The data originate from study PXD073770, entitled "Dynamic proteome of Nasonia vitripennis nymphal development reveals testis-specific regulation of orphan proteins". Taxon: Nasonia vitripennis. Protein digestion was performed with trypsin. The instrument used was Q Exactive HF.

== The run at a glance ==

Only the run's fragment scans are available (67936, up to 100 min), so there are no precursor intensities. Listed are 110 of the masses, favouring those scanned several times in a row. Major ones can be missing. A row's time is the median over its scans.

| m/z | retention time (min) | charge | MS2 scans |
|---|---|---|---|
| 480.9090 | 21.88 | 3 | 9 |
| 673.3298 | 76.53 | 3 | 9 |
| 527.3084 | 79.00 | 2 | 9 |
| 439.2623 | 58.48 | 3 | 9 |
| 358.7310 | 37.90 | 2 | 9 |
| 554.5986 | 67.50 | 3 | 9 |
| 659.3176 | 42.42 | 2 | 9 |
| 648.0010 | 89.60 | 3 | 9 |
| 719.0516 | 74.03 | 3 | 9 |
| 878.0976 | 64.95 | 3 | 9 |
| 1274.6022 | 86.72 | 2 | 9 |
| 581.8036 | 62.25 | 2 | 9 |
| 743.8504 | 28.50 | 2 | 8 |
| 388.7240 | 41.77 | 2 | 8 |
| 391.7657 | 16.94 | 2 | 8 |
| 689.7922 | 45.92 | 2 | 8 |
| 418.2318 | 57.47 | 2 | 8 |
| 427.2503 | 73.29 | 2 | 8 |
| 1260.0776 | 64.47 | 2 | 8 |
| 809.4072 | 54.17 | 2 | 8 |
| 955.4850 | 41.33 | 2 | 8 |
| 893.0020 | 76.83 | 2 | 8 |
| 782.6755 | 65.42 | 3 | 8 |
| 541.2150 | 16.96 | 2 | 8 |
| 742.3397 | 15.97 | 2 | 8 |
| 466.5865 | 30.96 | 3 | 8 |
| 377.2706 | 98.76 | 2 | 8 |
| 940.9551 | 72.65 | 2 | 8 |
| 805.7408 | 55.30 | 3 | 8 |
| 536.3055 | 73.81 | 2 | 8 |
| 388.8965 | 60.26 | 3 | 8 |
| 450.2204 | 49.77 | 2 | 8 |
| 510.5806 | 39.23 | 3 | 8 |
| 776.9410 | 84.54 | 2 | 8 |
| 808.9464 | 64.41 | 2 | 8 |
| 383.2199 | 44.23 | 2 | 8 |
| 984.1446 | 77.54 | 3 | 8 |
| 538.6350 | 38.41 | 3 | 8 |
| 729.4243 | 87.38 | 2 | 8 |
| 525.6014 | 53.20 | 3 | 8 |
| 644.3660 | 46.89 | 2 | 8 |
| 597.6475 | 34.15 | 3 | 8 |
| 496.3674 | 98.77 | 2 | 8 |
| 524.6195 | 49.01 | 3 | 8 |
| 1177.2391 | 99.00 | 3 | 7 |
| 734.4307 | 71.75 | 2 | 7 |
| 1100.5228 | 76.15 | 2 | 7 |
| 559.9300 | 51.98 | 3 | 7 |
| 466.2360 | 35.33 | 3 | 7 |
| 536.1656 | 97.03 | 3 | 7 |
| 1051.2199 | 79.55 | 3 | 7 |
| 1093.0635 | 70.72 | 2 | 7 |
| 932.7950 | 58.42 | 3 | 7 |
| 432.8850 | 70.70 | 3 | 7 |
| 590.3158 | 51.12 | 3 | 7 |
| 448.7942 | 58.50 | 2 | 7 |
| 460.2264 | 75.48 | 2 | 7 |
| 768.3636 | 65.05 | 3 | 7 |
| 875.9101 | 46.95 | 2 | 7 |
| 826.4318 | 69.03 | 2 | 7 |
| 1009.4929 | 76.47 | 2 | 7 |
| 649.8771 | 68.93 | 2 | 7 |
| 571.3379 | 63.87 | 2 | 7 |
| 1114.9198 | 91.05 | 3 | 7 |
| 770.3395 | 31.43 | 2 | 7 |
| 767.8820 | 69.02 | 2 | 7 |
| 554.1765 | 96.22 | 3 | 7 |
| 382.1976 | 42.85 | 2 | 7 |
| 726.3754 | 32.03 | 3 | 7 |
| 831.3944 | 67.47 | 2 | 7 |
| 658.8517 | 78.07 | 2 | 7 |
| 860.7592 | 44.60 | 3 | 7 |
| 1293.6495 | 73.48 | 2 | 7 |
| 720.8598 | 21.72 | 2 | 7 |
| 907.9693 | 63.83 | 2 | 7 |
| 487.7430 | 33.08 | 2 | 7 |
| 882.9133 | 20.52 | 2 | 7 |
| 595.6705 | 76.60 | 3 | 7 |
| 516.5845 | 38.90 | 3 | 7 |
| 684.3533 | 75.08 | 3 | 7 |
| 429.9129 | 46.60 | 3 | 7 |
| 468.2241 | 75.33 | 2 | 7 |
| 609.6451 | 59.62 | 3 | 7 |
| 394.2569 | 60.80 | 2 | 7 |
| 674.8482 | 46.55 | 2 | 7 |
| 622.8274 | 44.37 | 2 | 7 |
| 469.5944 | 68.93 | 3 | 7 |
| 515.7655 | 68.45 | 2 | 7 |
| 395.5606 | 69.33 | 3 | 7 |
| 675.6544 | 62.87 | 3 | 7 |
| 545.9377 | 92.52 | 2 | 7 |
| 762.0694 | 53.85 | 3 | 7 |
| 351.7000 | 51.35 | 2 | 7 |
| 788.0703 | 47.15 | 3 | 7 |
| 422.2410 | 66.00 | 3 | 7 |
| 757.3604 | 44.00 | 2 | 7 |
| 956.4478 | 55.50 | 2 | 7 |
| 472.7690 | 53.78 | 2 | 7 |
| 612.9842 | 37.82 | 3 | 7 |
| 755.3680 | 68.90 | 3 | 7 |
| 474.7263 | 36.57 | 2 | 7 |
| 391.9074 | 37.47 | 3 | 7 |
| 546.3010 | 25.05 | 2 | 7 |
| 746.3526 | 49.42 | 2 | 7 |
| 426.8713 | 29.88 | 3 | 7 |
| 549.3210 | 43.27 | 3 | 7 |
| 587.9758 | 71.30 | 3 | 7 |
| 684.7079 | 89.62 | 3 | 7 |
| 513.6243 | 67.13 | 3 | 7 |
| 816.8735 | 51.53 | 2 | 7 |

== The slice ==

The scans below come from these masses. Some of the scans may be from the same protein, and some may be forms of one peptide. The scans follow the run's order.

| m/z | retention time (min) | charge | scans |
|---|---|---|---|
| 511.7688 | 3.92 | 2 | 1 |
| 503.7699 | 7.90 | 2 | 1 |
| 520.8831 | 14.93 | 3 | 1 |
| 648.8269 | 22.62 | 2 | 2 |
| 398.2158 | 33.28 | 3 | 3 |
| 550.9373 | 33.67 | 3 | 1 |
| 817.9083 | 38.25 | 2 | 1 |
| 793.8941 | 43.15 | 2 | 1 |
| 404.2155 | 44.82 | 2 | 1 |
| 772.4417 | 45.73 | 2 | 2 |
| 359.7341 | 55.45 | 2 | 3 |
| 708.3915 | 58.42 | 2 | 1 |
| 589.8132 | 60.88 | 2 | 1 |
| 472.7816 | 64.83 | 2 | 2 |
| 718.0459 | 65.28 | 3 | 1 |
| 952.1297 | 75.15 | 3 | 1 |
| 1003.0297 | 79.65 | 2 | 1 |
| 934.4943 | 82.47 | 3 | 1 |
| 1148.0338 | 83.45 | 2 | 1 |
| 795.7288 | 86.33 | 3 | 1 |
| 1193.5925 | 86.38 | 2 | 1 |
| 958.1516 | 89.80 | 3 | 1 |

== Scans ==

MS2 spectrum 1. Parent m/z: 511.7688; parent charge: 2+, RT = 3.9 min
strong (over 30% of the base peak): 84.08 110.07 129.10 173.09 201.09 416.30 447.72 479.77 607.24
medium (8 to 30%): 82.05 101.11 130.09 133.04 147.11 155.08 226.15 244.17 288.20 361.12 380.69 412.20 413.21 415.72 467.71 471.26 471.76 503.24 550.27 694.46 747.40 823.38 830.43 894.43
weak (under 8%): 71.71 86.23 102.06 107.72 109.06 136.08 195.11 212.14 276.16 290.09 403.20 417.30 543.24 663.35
Peak assignments: 147.11 -> y1, 416.30 -> y3, 747.40 -> y6, 894.43 -> y7, 447.72 -> y7^2, 607.24 -> b5, 129.10 -> y1-18, 130.09 -> y1-17, 415.72 -> y7-64^2, 212.14 -> b2-64, 543.24 -> b5-64, 101.11 -> a1, 479.77 -> parent-64^2, 84.08 -> immonium K-17, 102.06 -> immonium E
Assignment: KM[+15.9949]ESDIRK 98%
Source protein: Pyruvate dehydrogenase E1 component subunit alpha (A0A7M7TEJ1)

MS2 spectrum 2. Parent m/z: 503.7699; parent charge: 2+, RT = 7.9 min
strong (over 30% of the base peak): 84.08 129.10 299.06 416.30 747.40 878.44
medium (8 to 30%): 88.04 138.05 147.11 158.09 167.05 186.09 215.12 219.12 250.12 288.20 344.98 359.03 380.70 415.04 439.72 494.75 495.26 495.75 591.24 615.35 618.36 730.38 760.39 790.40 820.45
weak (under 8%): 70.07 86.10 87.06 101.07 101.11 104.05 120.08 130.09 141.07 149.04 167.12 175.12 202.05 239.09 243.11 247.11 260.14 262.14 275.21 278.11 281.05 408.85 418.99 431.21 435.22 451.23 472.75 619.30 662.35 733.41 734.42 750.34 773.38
Relative to scan 1, the neutral mass is about 16.00 Da lighter. The peaks in common include that scan's y1, y3 and y6. Moved by the same mass, divided by the ion's charge: scan 1's b5 to 591.24, y7 to 878.44, y7^2 to 439.72.
Peak assignments: 147.11 -> y1, 416.30 -> y3, 618.36 -> y5, 747.40 -> y6, 878.44 -> y7, 439.72 -> y7^2, 260.14 -> b2, 591.24 -> b5, 129.10 -> y1-18, 130.09 -> y1-17, 730.38 -> y6-17, 431.21 -> y7-17^2, 243.11 -> b2-17, 101.11 -> a1, 495.26 -> parent-17^2, 84.08 -> immonium K-17, 86.10 -> immonium L/I, 88.04 -> immonium D, 104.05 -> immonium M
Assignment: KMESDIRK 99%
Source protein: Pyruvate dehydrogenase E1 component subunit alpha (A0A7M7TEJ1)

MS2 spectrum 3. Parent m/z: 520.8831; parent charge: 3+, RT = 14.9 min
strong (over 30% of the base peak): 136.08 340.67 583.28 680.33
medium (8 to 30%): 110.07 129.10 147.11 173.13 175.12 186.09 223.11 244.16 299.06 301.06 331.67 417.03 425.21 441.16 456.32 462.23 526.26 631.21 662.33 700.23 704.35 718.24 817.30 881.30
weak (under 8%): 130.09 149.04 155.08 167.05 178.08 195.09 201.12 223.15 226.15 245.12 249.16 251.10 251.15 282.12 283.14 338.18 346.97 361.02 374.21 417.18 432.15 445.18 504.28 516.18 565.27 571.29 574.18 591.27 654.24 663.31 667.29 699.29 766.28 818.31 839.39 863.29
Peak assignments: 175.12 -> y1, 338.18 -> y2, 425.21 -> y3, 526.26 -> y4, 583.28 -> y5, 680.33 -> y6, 340.67 -> y6^2, 699.29 -> y13^2, 251.10 -> b2, 445.18 -> b4, 766.28 -> b7, 881.30 -> b8, 441.16 -> b8^2, 565.27 -> y5-18, 283.14 -> y5-18^2, 662.33 -> y6-18, 663.31 -> y6-17, 331.67 -> y6-18^2, 667.29 -> y13-64^2, 863.29 -> b8-18, 432.15 -> b8-18^2, 223.11 -> a2, 417.18 -> a4, 155.08 -> PG internal, 195.09 -> GH internal, 282.12 -> SGH internal, 110.07 -> immonium H, 136.08 -> immonium Y
Assignment: YSGHSM[+15.9949]SDPGTSYR 99%
Source protein: Pyruvate dehydrogenase E1 component subunit alpha (A0A7M7TEJ1)

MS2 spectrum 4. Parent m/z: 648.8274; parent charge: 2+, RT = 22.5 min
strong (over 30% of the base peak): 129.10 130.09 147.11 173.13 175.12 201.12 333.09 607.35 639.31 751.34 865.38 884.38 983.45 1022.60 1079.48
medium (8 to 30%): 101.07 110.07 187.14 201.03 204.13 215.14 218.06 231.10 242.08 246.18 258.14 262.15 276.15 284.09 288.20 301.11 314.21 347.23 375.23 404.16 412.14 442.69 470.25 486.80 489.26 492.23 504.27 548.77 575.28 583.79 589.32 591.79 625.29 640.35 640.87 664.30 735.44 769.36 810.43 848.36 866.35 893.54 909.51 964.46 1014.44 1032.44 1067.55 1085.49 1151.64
Peak assignments: 147.11 -> y1, 204.13 -> y2, 575.28 -> y6, 769.36 -> y8, 884.38 -> y9, 442.69 -> y9^2, 983.45 -> y10, 492.23 -> y10^2, 548.77 -> y11^2, 201.12 -> b2, 314.21 -> b3, 129.10 -> y1-18, 130.09 -> y1-17, 751.34 -> y8-18, 173.13 -> a2, 110.07 -> immonium H
Assignment: SLIVDGHGANEGK 90%
Source protein: SURF1-like protein (100122561, A0A7M7G892)
Probable co-eluting peptide: GC[+57.0215]DVNSC[+57.0215]EISR [z=2] - 175.12 -> y1, 218.06 -> b2, 262.15 -> y2, 333.09 -> b3, 664.30 -> y5, 865.38 -> y7, 964.46 -> y8, 1079.48 -> y9

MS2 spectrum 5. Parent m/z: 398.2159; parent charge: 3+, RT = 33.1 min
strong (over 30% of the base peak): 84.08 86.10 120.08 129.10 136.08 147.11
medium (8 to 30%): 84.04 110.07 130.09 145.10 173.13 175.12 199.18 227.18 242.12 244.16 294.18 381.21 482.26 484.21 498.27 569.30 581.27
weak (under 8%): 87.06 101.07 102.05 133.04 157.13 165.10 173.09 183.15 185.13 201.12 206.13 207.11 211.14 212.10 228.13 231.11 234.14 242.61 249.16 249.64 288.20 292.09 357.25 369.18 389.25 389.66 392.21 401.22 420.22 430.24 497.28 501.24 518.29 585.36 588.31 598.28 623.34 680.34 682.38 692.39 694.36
Peak assignments: 147.11 -> y1, 294.18 -> y2, 381.21 -> y3, 482.26 -> y4, 692.39 -> y6, 501.24 -> b4, 129.10 -> y1-18, 130.09 -> y1-17, 212.10 -> b2-18, 369.18 -> b3-17, 484.21 -> b4-17, 242.12 -> b4-18^2, 242.61 -> b4-17^2, 581.27 -> b5-17, 694.36 -> b6-17, 101.07 -> a1, 392.21 -> parent-18^3, 183.15 -> PL-28 internal, 211.14 -> PL internal, 84.04 -> immonium Q-17, 84.08 -> immonium K-17, 86.10 -> immonium L/I, 120.08 -> immonium F
Assignment: QTRDPLTSFK 99%
Source protein: Pyruvate dehydrogenase E1 component subunit alpha (A0A7M7TEJ1)

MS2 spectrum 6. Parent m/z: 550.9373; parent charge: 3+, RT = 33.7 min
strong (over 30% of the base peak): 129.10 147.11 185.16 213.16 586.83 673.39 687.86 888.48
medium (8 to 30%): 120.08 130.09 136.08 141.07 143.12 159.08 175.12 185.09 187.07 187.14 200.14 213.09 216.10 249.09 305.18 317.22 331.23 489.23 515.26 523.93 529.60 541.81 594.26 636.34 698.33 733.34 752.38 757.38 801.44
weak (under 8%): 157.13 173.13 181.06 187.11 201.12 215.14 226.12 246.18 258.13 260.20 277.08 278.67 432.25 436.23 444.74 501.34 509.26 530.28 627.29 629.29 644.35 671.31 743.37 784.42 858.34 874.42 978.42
Peak assignments: 147.11 -> y1, 246.18 -> y2, 317.22 -> y3, 432.25 -> y4, 530.28 -> y9^2, 586.83 -> y10^2, 644.35 -> y11^2, 687.86 -> y12^2, 752.38 -> y13^2, 277.08 -> b2, 129.10 -> y1-18, 130.09 -> y1-17, 757.38 -> y7-18, 743.37 -> y13-18^2, 213.09 -> b2-64, 249.09 -> a2, 529.60 -> parent-64^3
Assignment: M[+15.9949]ESDIRKEVDDAVK 99%
Source protein: Pyruvate dehydrogenase E1 component subunit alpha (A0A7M7TEJ1)
Probable co-eluting peptide: LVSQGDAVAIK [z=2] - 213.16 -> b2, 260.20 -> y2, 331.23 -> y3, 501.34 -> y5, 673.39 -> y7, 801.44 -> y8, 888.48 -> y9

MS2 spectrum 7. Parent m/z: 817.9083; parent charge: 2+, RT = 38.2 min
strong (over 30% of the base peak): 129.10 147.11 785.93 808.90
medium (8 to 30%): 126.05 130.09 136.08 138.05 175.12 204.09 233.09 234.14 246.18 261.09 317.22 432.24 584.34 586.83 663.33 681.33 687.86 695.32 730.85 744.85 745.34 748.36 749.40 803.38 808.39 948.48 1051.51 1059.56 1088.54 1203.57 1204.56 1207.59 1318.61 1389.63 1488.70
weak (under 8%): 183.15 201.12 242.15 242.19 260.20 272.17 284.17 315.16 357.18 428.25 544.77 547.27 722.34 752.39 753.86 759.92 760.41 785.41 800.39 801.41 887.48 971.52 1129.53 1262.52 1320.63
Compared with scan 6, this peptide measures about 15.99 Da lighter. The peaks in common include that scan's y1, y2, y3, y4, y10^2, y12^2 and y13^2. Moved by the same mass: scan 6's b2 to 261.09.
Peak assignments: 147.11 -> y1, 246.18 -> y2, 317.22 -> y3, 432.24 -> y4, 547.27 -> y5, 586.83 -> y10^2, 687.86 -> y12^2, 752.39 -> y13^2, 261.09 -> b2, 1088.54 -> b9, 544.77 -> b9^2, 1203.57 -> b10, 1318.61 -> b11, 1389.63 -> b12, 695.32 -> b12^2, 1488.70 -> b13, 744.85 -> b13^2, 129.10 -> y1-18, 130.09 -> y1-17, 233.09 -> a2, 808.90 -> parent-18^2
Assignment: MESDIRKEVDDAVK 99%
Source protein: Pyruvate dehydrogenase E1 component subunit alpha (A0A7M7TEJ1)

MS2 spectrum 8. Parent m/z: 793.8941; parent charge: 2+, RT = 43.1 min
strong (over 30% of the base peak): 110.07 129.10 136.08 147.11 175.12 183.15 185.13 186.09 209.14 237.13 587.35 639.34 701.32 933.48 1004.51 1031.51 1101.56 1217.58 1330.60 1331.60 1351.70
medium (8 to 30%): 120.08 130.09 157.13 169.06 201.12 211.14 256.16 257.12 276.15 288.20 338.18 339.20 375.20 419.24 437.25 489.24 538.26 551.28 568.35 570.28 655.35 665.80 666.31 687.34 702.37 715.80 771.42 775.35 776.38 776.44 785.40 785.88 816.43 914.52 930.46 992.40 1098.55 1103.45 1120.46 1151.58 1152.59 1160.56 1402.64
Peak assignments: 288.20 -> y2, 587.35 -> y5, 702.37 -> y6, 816.43 -> y7, 930.46 -> y8, 1031.51 -> y9, 1160.56 -> y10, 1217.58 -> y11, 1331.60 -> y12, 666.31 -> y12^2, 1402.64 -> y13, 185.13 -> b2, 256.16 -> b3, 538.26 -> b6-18, 157.13 -> a2, 257.12 -> AAN internal
Assignment: IAANGETNNDGLERI 99%
Source protein: Nudix hydrolase domain-containing protein (A0A7M7PVC3)
Probable co-eluting peptide: HVTVFAPTNQAFQK [z=2] - 147.11 -> y1, 237.13 -> b2, 338.18 -> b3, 437.25 -> b4, 655.35 -> b6, 933.48 -> y8, 1004.51 -> y9, 1151.58 -> y10, 1351.70 -> y12

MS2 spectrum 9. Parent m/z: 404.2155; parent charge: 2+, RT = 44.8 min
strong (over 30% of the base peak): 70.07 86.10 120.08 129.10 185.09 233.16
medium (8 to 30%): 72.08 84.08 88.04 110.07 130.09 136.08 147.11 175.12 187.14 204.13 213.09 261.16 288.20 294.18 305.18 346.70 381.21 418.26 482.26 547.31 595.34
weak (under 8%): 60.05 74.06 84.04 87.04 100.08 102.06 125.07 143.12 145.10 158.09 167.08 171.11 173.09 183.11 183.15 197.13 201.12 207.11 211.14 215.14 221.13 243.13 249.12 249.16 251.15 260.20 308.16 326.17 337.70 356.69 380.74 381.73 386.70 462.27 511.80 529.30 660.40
Relative to scan 5, this peptide measures about 385.21 Da lighter. Shared peaks include scan 5's y1, y2, y3 and y4.
Peak assignments: 147.11 -> y1, 294.18 -> y2, 381.21 -> y3, 482.26 -> y4, 595.34 -> y5, 346.70 -> y6^2, 213.09 -> b2, 326.17 -> b3, 129.10 -> y1-18, 130.09 -> y1-17, 337.70 -> y6-18^2, 308.16 -> b3-18, 88.04 -> a1, 185.09 -> a2, 183.15 -> PL-28 internal, 187.14 -> LT-28 internal, 197.13 -> LT-18 internal, 211.14 -> PL internal, 215.14 -> LT internal, 60.05 -> immonium S, 70.07 -> immonium P, 74.06 -> immonium T, 84.08 -> immonium K-17, 86.10 -> immonium L/I, 120.08 -> immonium F
Assignment: DPLTSFK 99%
Source protein: Pyruvate dehydrogenase E1 component subunit alpha (A0A7M7TEJ1)

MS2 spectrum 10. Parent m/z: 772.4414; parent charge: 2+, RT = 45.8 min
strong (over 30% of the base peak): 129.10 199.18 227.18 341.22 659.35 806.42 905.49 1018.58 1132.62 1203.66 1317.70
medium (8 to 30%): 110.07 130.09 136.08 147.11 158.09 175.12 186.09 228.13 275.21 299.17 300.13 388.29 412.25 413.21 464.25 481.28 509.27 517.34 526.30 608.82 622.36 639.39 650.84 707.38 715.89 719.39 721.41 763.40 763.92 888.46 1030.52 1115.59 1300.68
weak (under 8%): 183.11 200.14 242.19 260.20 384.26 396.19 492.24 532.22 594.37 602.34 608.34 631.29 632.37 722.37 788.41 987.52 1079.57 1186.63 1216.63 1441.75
Peak assignments: 147.11 -> y1, 275.21 -> y2, 388.29 -> y3, 517.34 -> y4, 719.39 -> y6, 806.42 -> y7, 905.49 -> y8, 1018.58 -> y9, 1132.62 -> y10, 1203.66 -> y11, 602.34 -> y11^2, 1317.70 -> y12, 659.35 -> y12^2, 715.89 -> y13^2, 227.18 -> b2, 341.22 -> b3, 412.25 -> b4, 526.30 -> b5, 639.39 -> b6, 129.10 -> y1-18, 130.09 -> y1-17, 788.41 -> y7-18, 888.46 -> y8-17, 1115.59 -> y10-17, 1186.63 -> y11-17, 1300.68 -> y12-17, 650.84 -> y12-17^2, 707.38 -> y13-17^2, 509.27 -> b5-17, 622.36 -> b6-17, 199.18 -> a2, 384.26 -> a4, 763.92 -> parent-17^2, 158.09 -> NA-28 internal, 186.09 -> NA internal, 200.14 -> LN-28 internal, 228.13 -> LN internal, 242.19 -> LK internal, 299.17 -> LNA internal, 300.13 -> NAN internal, 413.21 -> LNAN internal
Assignment: ILNANLVSSDELKK 99%
Source protein: Pyruvate dehydrogenase E1 component subunit alpha (A0A7M7TEJ1)

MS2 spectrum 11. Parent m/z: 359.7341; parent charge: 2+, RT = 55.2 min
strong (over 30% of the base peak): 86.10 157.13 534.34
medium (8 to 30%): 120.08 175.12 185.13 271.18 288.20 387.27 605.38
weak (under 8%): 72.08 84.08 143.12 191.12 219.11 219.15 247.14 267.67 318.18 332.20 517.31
Peak assignments: none made
Assignment: unknown

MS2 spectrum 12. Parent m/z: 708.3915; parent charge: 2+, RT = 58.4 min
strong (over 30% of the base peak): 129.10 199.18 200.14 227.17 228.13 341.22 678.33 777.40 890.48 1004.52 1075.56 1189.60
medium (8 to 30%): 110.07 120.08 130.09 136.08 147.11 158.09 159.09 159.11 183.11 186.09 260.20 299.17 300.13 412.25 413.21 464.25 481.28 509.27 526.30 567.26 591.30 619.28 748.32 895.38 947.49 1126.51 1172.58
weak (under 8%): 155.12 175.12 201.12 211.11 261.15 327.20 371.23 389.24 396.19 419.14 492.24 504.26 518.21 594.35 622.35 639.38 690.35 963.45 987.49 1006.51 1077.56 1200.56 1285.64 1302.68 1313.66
Relative to scan 10, the neutral mass is about 128.10 Da lighter. Recurring here: scan 10's b2, b3, b4, b5, b6 and y1. Moved by the same mass: scan 10's y3 to 260.20 (y2 here), y4 to 389.24 (y3 here), y6 to 591.30 (y5 here), y7 to 678.33 (y6 here), y8 to 777.40 (y7 here).
Peak assignments: 147.11 -> y1, 260.20 -> y2, 389.24 -> y3, 504.26 -> y4, 591.30 -> y5, 678.33 -> y6, 777.40 -> y7, 890.48 -> y8, 1004.52 -> y9, 1075.56 -> y10, 1189.60 -> y11, 1302.68 -> y12, 227.17 -> b2, 341.22 -> b3, 412.25 -> b4, 526.30 -> b5, 639.38 -> b6, 129.10 -> y1-18, 130.09 -> y1-17, 371.23 -> y3-18, 987.49 -> y9-17, 1172.58 -> y11-17, 509.27 -> b5-17, 622.35 -> b6-17, 199.18 -> a2, 158.09 -> NA-28 internal, 186.09 -> NA internal, 200.14 -> LN-28 internal, 228.13 -> LN internal, 299.17 -> LNA internal, 300.13 -> NAN internal, 327.20 -> NLV internal, 413.21 -> LNAN internal, 419.14 -> SSDE internal
Assignment: ILNANLVSSDELK 99%
Source protein: Pyruvate dehydrogenase E1 component subunit alpha (A0A7M7TEJ1)

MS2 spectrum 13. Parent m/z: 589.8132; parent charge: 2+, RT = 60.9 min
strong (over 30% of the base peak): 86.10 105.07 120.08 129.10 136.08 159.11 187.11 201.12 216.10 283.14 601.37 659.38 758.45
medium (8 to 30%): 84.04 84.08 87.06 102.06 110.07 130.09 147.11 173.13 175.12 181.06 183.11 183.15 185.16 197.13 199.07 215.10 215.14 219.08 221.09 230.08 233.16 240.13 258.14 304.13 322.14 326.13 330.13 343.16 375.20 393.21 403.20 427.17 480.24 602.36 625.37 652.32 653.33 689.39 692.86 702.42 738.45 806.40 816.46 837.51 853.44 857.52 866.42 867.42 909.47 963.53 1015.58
Peak assignments: 147.11 -> y1, 601.37 -> y5, 702.42 -> y6, 816.46 -> y7, 963.53 -> y8, 216.10 -> b2, 129.10 -> y1-18, 130.09 -> y1-17, 199.07 -> b2-17, 84.04 -> immonium Q-17, 84.08 -> immonium K-17, 86.10 -> immonium L/I, 87.06 -> immonium N, 120.08 -> immonium F
Assignment: SQFNTPPLFK 99%
Source protein: Nudix hydrolase domain-containing protein (A0A7M7PVC3)
Probable co-eluting peptide: YGTVVGSLLNR [z=2] - 175.12 -> y1, 221.09 -> b2, 322.14 -> b3, 602.36 -> y5, 659.38 -> y6, 758.45 -> y7, 857.52 -> y8

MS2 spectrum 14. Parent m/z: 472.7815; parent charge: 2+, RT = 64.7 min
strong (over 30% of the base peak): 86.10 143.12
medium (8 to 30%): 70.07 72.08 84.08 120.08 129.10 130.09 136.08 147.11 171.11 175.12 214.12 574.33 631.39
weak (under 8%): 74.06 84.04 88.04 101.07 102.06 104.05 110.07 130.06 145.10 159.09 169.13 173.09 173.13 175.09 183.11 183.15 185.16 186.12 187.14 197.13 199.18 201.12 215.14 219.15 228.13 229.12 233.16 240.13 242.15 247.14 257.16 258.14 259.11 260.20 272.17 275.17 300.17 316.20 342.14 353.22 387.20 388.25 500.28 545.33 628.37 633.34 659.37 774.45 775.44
Peak assignments: 147.11 -> y1, 275.17 -> y2, 388.25 -> y3, 574.33 -> y4, 774.45 -> y6, 171.11 -> b2, 258.14 -> b3, 129.10 -> y1-18, 130.09 -> y1-17, 257.16 -> y2-18, 240.13 -> b3-18, 353.22 -> b4-18, 143.12 -> a2, 173.13 -> LS-28 internal, 183.11 -> LS-18 internal, 201.12 -> LS internal, 242.15 -> LQ internal, 272.17 -> IW-28 internal, 300.17 -> IW internal, 387.20 -> SIW internal, 500.28 -> LSIW internal, 84.04 -> immonium Q-17, 84.08 -> immonium K-17, 86.10 -> immonium L/I, 101.07 -> immonium Q, 159.09 -> immonium W
Assignment: GLSIWLQK 99%
Source protein: Nudix hydrolase domain-containing protein (A0A7M7PVC3)

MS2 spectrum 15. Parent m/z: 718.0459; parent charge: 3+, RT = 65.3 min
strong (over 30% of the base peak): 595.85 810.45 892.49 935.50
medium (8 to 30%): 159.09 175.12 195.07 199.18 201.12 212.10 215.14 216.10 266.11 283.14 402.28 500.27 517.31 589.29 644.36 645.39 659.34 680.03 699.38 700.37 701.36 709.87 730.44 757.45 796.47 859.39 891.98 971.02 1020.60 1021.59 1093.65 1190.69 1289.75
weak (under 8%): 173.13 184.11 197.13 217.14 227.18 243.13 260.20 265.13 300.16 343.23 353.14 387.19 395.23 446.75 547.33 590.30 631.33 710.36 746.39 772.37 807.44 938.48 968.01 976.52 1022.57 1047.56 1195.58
Peak assignments: 175.12 -> y1, 892.49 -> y8, 446.75 -> y8^2, 1190.69 -> y11, 595.85 -> y11^2, 1289.75 -> y12, 645.39 -> y12^2, 730.44 -> y14^2, 810.45 -> y15^2, 891.98 -> y16^2, 935.50 -> y17^2, 971.02 -> y18^2, 680.03 -> y19^3, 212.10 -> b2, 283.14 -> b3, 195.07 -> b2-17, 265.13 -> b3-18, 266.11 -> b3-17, 353.14 -> b4-17, 184.11 -> a2
Assignment: NPASYC[+57.0215]GIVGLKPTYGLVSR 99%
Source protein: Glutamyl-tRNA(Gln) amidotransferase subunit A, mitochondrial (GatA, A0A7M7G576)

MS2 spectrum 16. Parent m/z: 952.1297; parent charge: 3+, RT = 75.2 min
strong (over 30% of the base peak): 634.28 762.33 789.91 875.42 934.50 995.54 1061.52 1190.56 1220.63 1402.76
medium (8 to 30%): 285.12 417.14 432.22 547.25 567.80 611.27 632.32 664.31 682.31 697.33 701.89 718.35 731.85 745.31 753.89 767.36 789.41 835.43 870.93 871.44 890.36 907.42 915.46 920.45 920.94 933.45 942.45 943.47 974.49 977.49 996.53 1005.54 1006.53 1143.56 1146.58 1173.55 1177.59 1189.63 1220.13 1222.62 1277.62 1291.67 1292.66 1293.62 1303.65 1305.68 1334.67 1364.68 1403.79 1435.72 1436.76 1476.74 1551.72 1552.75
Peak assignments: 432.22 -> y3, 547.25 -> y4, 634.28 -> y5, 762.33 -> y6, 875.42 -> y7, 974.49 -> y8, 1061.52 -> y9, 1190.56 -> y10, 1303.65 -> y11, 835.43 -> b7, 934.50 -> b8, 1005.54 -> b9, 1177.59 -> b11, 697.33 -> b13^2, 1551.72 -> b15, 745.31 -> y6-17, 1173.55 -> y10-17, 731.85 -> b14-18^2, 767.36 -> b15-18^2
Assignment: VLHVEQEVAGDDTSALESVLQSDQER 99%
Source protein: ABC transporter domain-containing protein (100122015, A0A7M7LMD1)

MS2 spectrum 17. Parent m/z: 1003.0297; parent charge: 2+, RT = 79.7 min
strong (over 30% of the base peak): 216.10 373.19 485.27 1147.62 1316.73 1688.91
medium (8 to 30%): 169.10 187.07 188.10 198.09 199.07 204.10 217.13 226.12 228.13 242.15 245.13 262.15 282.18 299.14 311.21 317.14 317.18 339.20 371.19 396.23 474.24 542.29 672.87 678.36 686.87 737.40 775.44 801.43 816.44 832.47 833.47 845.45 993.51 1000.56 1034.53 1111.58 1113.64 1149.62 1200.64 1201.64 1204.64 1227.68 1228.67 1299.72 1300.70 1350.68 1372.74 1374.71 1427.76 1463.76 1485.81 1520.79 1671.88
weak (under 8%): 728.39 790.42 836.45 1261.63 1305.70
Peak assignments: 204.10 -> y2, 317.18 -> y3, 485.27 -> y5, 542.29 -> y6, 993.51 -> y10, 1316.73 -> y13, 216.10 -> b2, 317.14 -> b3, 1350.68 -> b12, 1463.76 -> b13, 1520.79 -> b14, 187.07 -> y2-17, 371.19 -> y4-17, 1427.76 -> y14-17, 1671.88 -> y16-17, 836.45 -> y16-17^2, 198.09 -> b2-18, 199.07 -> b2-17, 299.14 -> b3-18, 188.10 -> a2, 169.10 -> PA internal, 217.13 -> PF-28 internal, 226.12 -> QP internal, 228.13 -> NL internal, 245.13 -> PF internal, 282.18 -> PAI internal, 339.20 -> QPL internal, 373.19 -> PFQ internal, 474.24 -> TPFQ internal
Assignment: NTTPFQPLLHSNLGPAINA 99%
Source protein: Pyruvate dehydrogenase E1 component subunit alpha (A0A7M7TEJ1)

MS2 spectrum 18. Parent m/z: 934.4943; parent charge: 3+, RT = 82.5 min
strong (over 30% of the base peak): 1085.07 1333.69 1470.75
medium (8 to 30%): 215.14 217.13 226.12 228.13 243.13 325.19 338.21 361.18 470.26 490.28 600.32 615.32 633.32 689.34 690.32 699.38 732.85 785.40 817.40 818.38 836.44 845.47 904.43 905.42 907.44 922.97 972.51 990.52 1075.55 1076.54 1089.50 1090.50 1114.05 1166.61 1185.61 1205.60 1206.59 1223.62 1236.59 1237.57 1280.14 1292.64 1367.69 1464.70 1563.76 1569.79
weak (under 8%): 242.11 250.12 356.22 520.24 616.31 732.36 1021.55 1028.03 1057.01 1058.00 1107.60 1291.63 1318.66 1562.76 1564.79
Peak assignments: 490.28 -> y4, 845.47 -> y7, 1107.60 -> y9, 1333.69 -> y11, 1470.75 -> y12, 1569.79 -> y13, 922.97 -> y15^2, 972.51 -> y16^2, 1085.07 -> y18^2, 1166.61 -> y19^2, 1223.62 -> y20^2, 243.13 -> b2, 356.22 -> b3, 470.26 -> b4, 633.32 -> b5, 1028.03 -> y17-17^2, 1076.54 -> y18-17^2, 338.21 -> b3-18, 615.32 -> b5-18, 616.31 -> b5-17, 215.14 -> a2, 226.12 -> PQ internal, 228.13 -> LN internal, 325.19 -> PQV internal, 520.24 -> EYVQ internal, 600.32 -> PQVFQ internal, 699.38 -> PQVFQV internal
Assignment: ELLNYPQVFQVHPEYVQLNPAFR 90%
Source protein: Nudix hydrolase domain-containing protein (A0A7M7PVC3)
Probable co-eluting peptide: SGPFGQIFRPDNFVFGQSGAGNNWAK [z=3] - 242.11 -> b3, 689.34 -> y6, 904.43 -> y9, 990.52 -> b9, 1089.50 -> y11

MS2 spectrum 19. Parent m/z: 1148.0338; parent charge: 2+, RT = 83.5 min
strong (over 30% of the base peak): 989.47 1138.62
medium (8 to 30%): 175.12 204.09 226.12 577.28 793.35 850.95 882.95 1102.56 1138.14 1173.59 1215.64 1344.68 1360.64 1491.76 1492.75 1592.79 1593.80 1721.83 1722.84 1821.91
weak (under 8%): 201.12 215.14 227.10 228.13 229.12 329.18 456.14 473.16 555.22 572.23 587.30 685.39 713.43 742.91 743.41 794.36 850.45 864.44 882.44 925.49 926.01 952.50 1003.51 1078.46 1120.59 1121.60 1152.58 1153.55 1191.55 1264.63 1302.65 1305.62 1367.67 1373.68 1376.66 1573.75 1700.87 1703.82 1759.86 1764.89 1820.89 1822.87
Peak assignments: 175.12 -> y1, 577.28 -> y4, 793.35 -> y6, 989.47 -> y8, 1102.56 -> y9, 1215.64 -> y10, 1344.68 -> y11, 1491.76 -> y12, 1592.79 -> y13, 1721.83 -> y14, 1820.89 -> y15, 473.16 -> b5, 572.23 -> b6, 1703.82 -> y14-18, 456.14 -> b5-17, 1492.75 -> y12 iso1, 1593.80 -> y13 iso1, 1722.84 -> y14 iso1
Assignment: NGDGEVETFELLPVSEC[+57.0215]LER as its M+2 isotope 98%
Source protein: Nudix hydrolase domain-containing protein (A0A7M7PVC3)

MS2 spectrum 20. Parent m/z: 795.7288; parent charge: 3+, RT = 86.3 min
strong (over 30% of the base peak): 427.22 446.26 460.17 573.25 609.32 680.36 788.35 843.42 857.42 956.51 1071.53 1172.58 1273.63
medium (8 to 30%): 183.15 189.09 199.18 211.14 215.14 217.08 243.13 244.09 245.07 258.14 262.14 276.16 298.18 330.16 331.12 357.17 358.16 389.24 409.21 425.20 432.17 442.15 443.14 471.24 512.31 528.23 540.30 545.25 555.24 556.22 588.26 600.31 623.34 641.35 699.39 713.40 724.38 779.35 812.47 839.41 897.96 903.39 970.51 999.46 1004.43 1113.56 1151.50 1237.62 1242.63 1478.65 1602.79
Peak assignments: 276.16 -> y2, 389.24 -> y3, 446.26 -> y4, 609.32 -> y5, 680.36 -> y6, 843.42 -> y7, 956.51 -> y8, 1071.53 -> y9, 1172.58 -> y10, 1273.63 -> y11, 1602.79 -> y14, 217.08 -> b2, 331.12 -> b3, 460.17 -> b4, 573.25 -> b5, 999.46 -> b9, 258.14 -> y2-18, 897.96 -> y16-18^2, 442.15 -> b4-18, 443.14 -> b4-17, 555.24 -> b5-18, 556.22 -> b5-17, 189.09 -> a2, 432.17 -> a4, 545.25 -> a5, 183.15 -> IP-28 internal, 211.14 -> IP internal, 215.14 -> LT internal, 243.13 -> EI internal, 244.09 -> NE internal, 298.18 -> PLS internal, 330.16 -> LSE internal, 357.17 -> NEI internal, 427.22 -> PLSE internal, 540.30 -> PLSEL internal, 641.35 -> PLSELT internal
Assignment: TDNEIPLSELTTDIYAYGIEK 99%
Source protein: Pyruvate dehydrogenase E1 component subunit alpha (A0A7M7TEJ1)

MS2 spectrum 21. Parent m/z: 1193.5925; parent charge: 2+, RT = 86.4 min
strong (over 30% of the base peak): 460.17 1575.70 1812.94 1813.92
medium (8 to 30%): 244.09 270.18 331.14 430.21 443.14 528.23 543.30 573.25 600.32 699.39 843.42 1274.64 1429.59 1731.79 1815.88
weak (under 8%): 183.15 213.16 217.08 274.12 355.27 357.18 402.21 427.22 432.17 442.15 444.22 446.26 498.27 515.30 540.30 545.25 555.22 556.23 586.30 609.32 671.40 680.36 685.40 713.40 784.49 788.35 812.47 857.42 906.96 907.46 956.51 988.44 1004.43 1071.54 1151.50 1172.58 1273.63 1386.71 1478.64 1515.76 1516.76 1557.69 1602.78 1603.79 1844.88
Peak assignments: 446.26 -> y4, 609.32 -> y5, 680.36 -> y6, 843.42 -> y7, 956.51 -> y8, 1071.54 -> y9, 1172.58 -> y10, 1273.63 -> y11, 1386.71 -> y12, 1515.76 -> y13, 1602.78 -> y14, 1812.94 -> y16, 906.96 -> y16^2, 217.08 -> b2, 460.17 -> b4, 573.25 -> b5, 442.15 -> b4-18, 443.14 -> b4-17, 556.23 -> b5-17, 432.17 -> a4, 545.25 -> a5, 357.18 -> NEI internal, 907.46 -> y16^2 iso1, 1274.64 -> y11 iso1, 1516.76 -> y13 iso1, 1603.79 -> y14 iso1
Assignment: TDNEIPLSELTTDIYAYGIEK as its M+1 isotope 99%
Source protein: Pyruvate dehydrogenase E1 component subunit alpha (A0A7M7TEJ1)

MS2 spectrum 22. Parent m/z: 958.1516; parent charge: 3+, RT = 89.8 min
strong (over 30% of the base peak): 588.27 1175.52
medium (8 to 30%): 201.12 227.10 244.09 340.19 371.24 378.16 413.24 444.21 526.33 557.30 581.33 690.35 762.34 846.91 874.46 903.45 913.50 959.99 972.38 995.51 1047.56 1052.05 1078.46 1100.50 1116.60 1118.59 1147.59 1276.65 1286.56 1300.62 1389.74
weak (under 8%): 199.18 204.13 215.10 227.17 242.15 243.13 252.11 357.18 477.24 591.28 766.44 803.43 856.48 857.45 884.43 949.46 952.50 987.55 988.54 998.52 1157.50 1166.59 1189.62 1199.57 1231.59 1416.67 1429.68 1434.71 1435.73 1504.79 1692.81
Peak assignments: none made
Assignment: no peptide assigned
Some peaks fit a peptide that may have been co-isolated: GLIEIISAAAEYEAIPVR [z=2] - 371.24 -> y3, 413.24 -> b4, 526.33 -> b5, 1118.59 -> y10, 1189.62 -> y11, 1276.65 -> y12, 1389.74 -> y13

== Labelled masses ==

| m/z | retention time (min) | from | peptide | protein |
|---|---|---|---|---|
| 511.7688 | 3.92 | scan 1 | KM[+15.9949]ESDIRK | Pyruvate dehydrogenase E1 component subunit alpha (A0A7M7TEJ1) |
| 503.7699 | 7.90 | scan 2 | KMESDIRK | Pyruvate dehydrogenase E1 component subunit alpha (A0A7M7TEJ1) |
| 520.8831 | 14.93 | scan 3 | YSGHSM[+15.9949]SDPGTSYR | Pyruvate dehydrogenase E1 component subunit alpha (A0A7M7TEJ1) |
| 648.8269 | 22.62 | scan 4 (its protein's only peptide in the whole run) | SLIVDGHGANEGK | SURF1-like protein (A0A7M7G892) (rests on one peptide) |
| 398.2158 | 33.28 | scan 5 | QTRDPLTSFK | Pyruvate dehydrogenase E1 component subunit alpha (A0A7M7TEJ1) |
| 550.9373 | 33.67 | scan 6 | M[+15.9949]ESDIRKEVDDAVK | Pyruvate dehydrogenase E1 component subunit alpha (A0A7M7TEJ1) |
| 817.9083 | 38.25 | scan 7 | MESDIRKEVDDAVK | Pyruvate dehydrogenase E1 component subunit alpha (A0A7M7TEJ1) |
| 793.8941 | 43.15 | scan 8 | IAANGETNNDGLERI | Nudix hydrolase domain-containing protein (A0A7M7PVC3) |
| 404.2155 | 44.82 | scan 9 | DPLTSFK | Pyruvate dehydrogenase E1 component subunit alpha (A0A7M7TEJ1) |
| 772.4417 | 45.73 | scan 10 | ILNANLVSSDELKK | Pyruvate dehydrogenase E1 component subunit alpha (A0A7M7TEJ1) |
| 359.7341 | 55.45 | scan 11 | unassigned | - |
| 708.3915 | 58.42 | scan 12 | ILNANLVSSDELK | Pyruvate dehydrogenase E1 component subunit alpha (A0A7M7TEJ1) |
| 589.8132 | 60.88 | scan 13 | SQFNTPPLFK | Nudix hydrolase domain-containing protein (A0A7M7PVC3) |
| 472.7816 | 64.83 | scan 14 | GLSIWLQK | Nudix hydrolase domain-containing protein (A0A7M7PVC3) |
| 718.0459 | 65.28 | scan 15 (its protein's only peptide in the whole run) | NPASYC[+57.0215]GIVGLKPTYGLVSR | GatA (rests on one peptide) |
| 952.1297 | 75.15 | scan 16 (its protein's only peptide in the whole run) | VLHVEQEVAGDDTSALESVLQSDQER | ABC transporter domain-containing protein (A0A7M7LMD1) (rests on one peptide) |
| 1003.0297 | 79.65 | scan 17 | NTTPFQPLLHSNLGPAINA | Pyruvate dehydrogenase E1 component subunit alpha (A0A7M7TEJ1) |
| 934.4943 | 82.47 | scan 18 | ELLNYPQVFQVHPEYVQLNPAFR | Nudix hydrolase domain-containing protein (A0A7M7PVC3) |
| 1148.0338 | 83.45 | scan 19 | NGDGEVETFELLPVSEC[+57.0215]LER as its M+2 isotope | Nudix hydrolase domain-containing protein (A0A7M7PVC3) |
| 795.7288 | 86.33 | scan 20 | TDNEIPLSELTTDIYAYGIEK | Pyruvate dehydrogenase E1 component subunit alpha (A0A7M7TEJ1) |
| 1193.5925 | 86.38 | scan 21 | TDNEIPLSELTTDIYAYGIEK as its M+1 isotope | Pyruvate dehydrogenase E1 component subunit alpha (A0A7M7TEJ1) |
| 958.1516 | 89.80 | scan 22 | unassigned | - |

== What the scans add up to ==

- Scans 1, 2, 3, 5, 6, 7, 9, 10, 12, 17, 20 and 21: 9 peptides of Pyruvate dehydrogenase E1 component subunit alpha (A0A7M7TEJ1). These scans cover residues 354-367, 377-386, 389-416, 420-440 and 444-462 of its 462 residues.
- Scans 8, 13, 14, 18 and 19: 5 peptides of Nudix hydrolase domain-containing protein (A0A7M7PVC3). These scans cover residues 52-74, 111-120, 148-155, 239-258 and 314-328 of its 328 residues.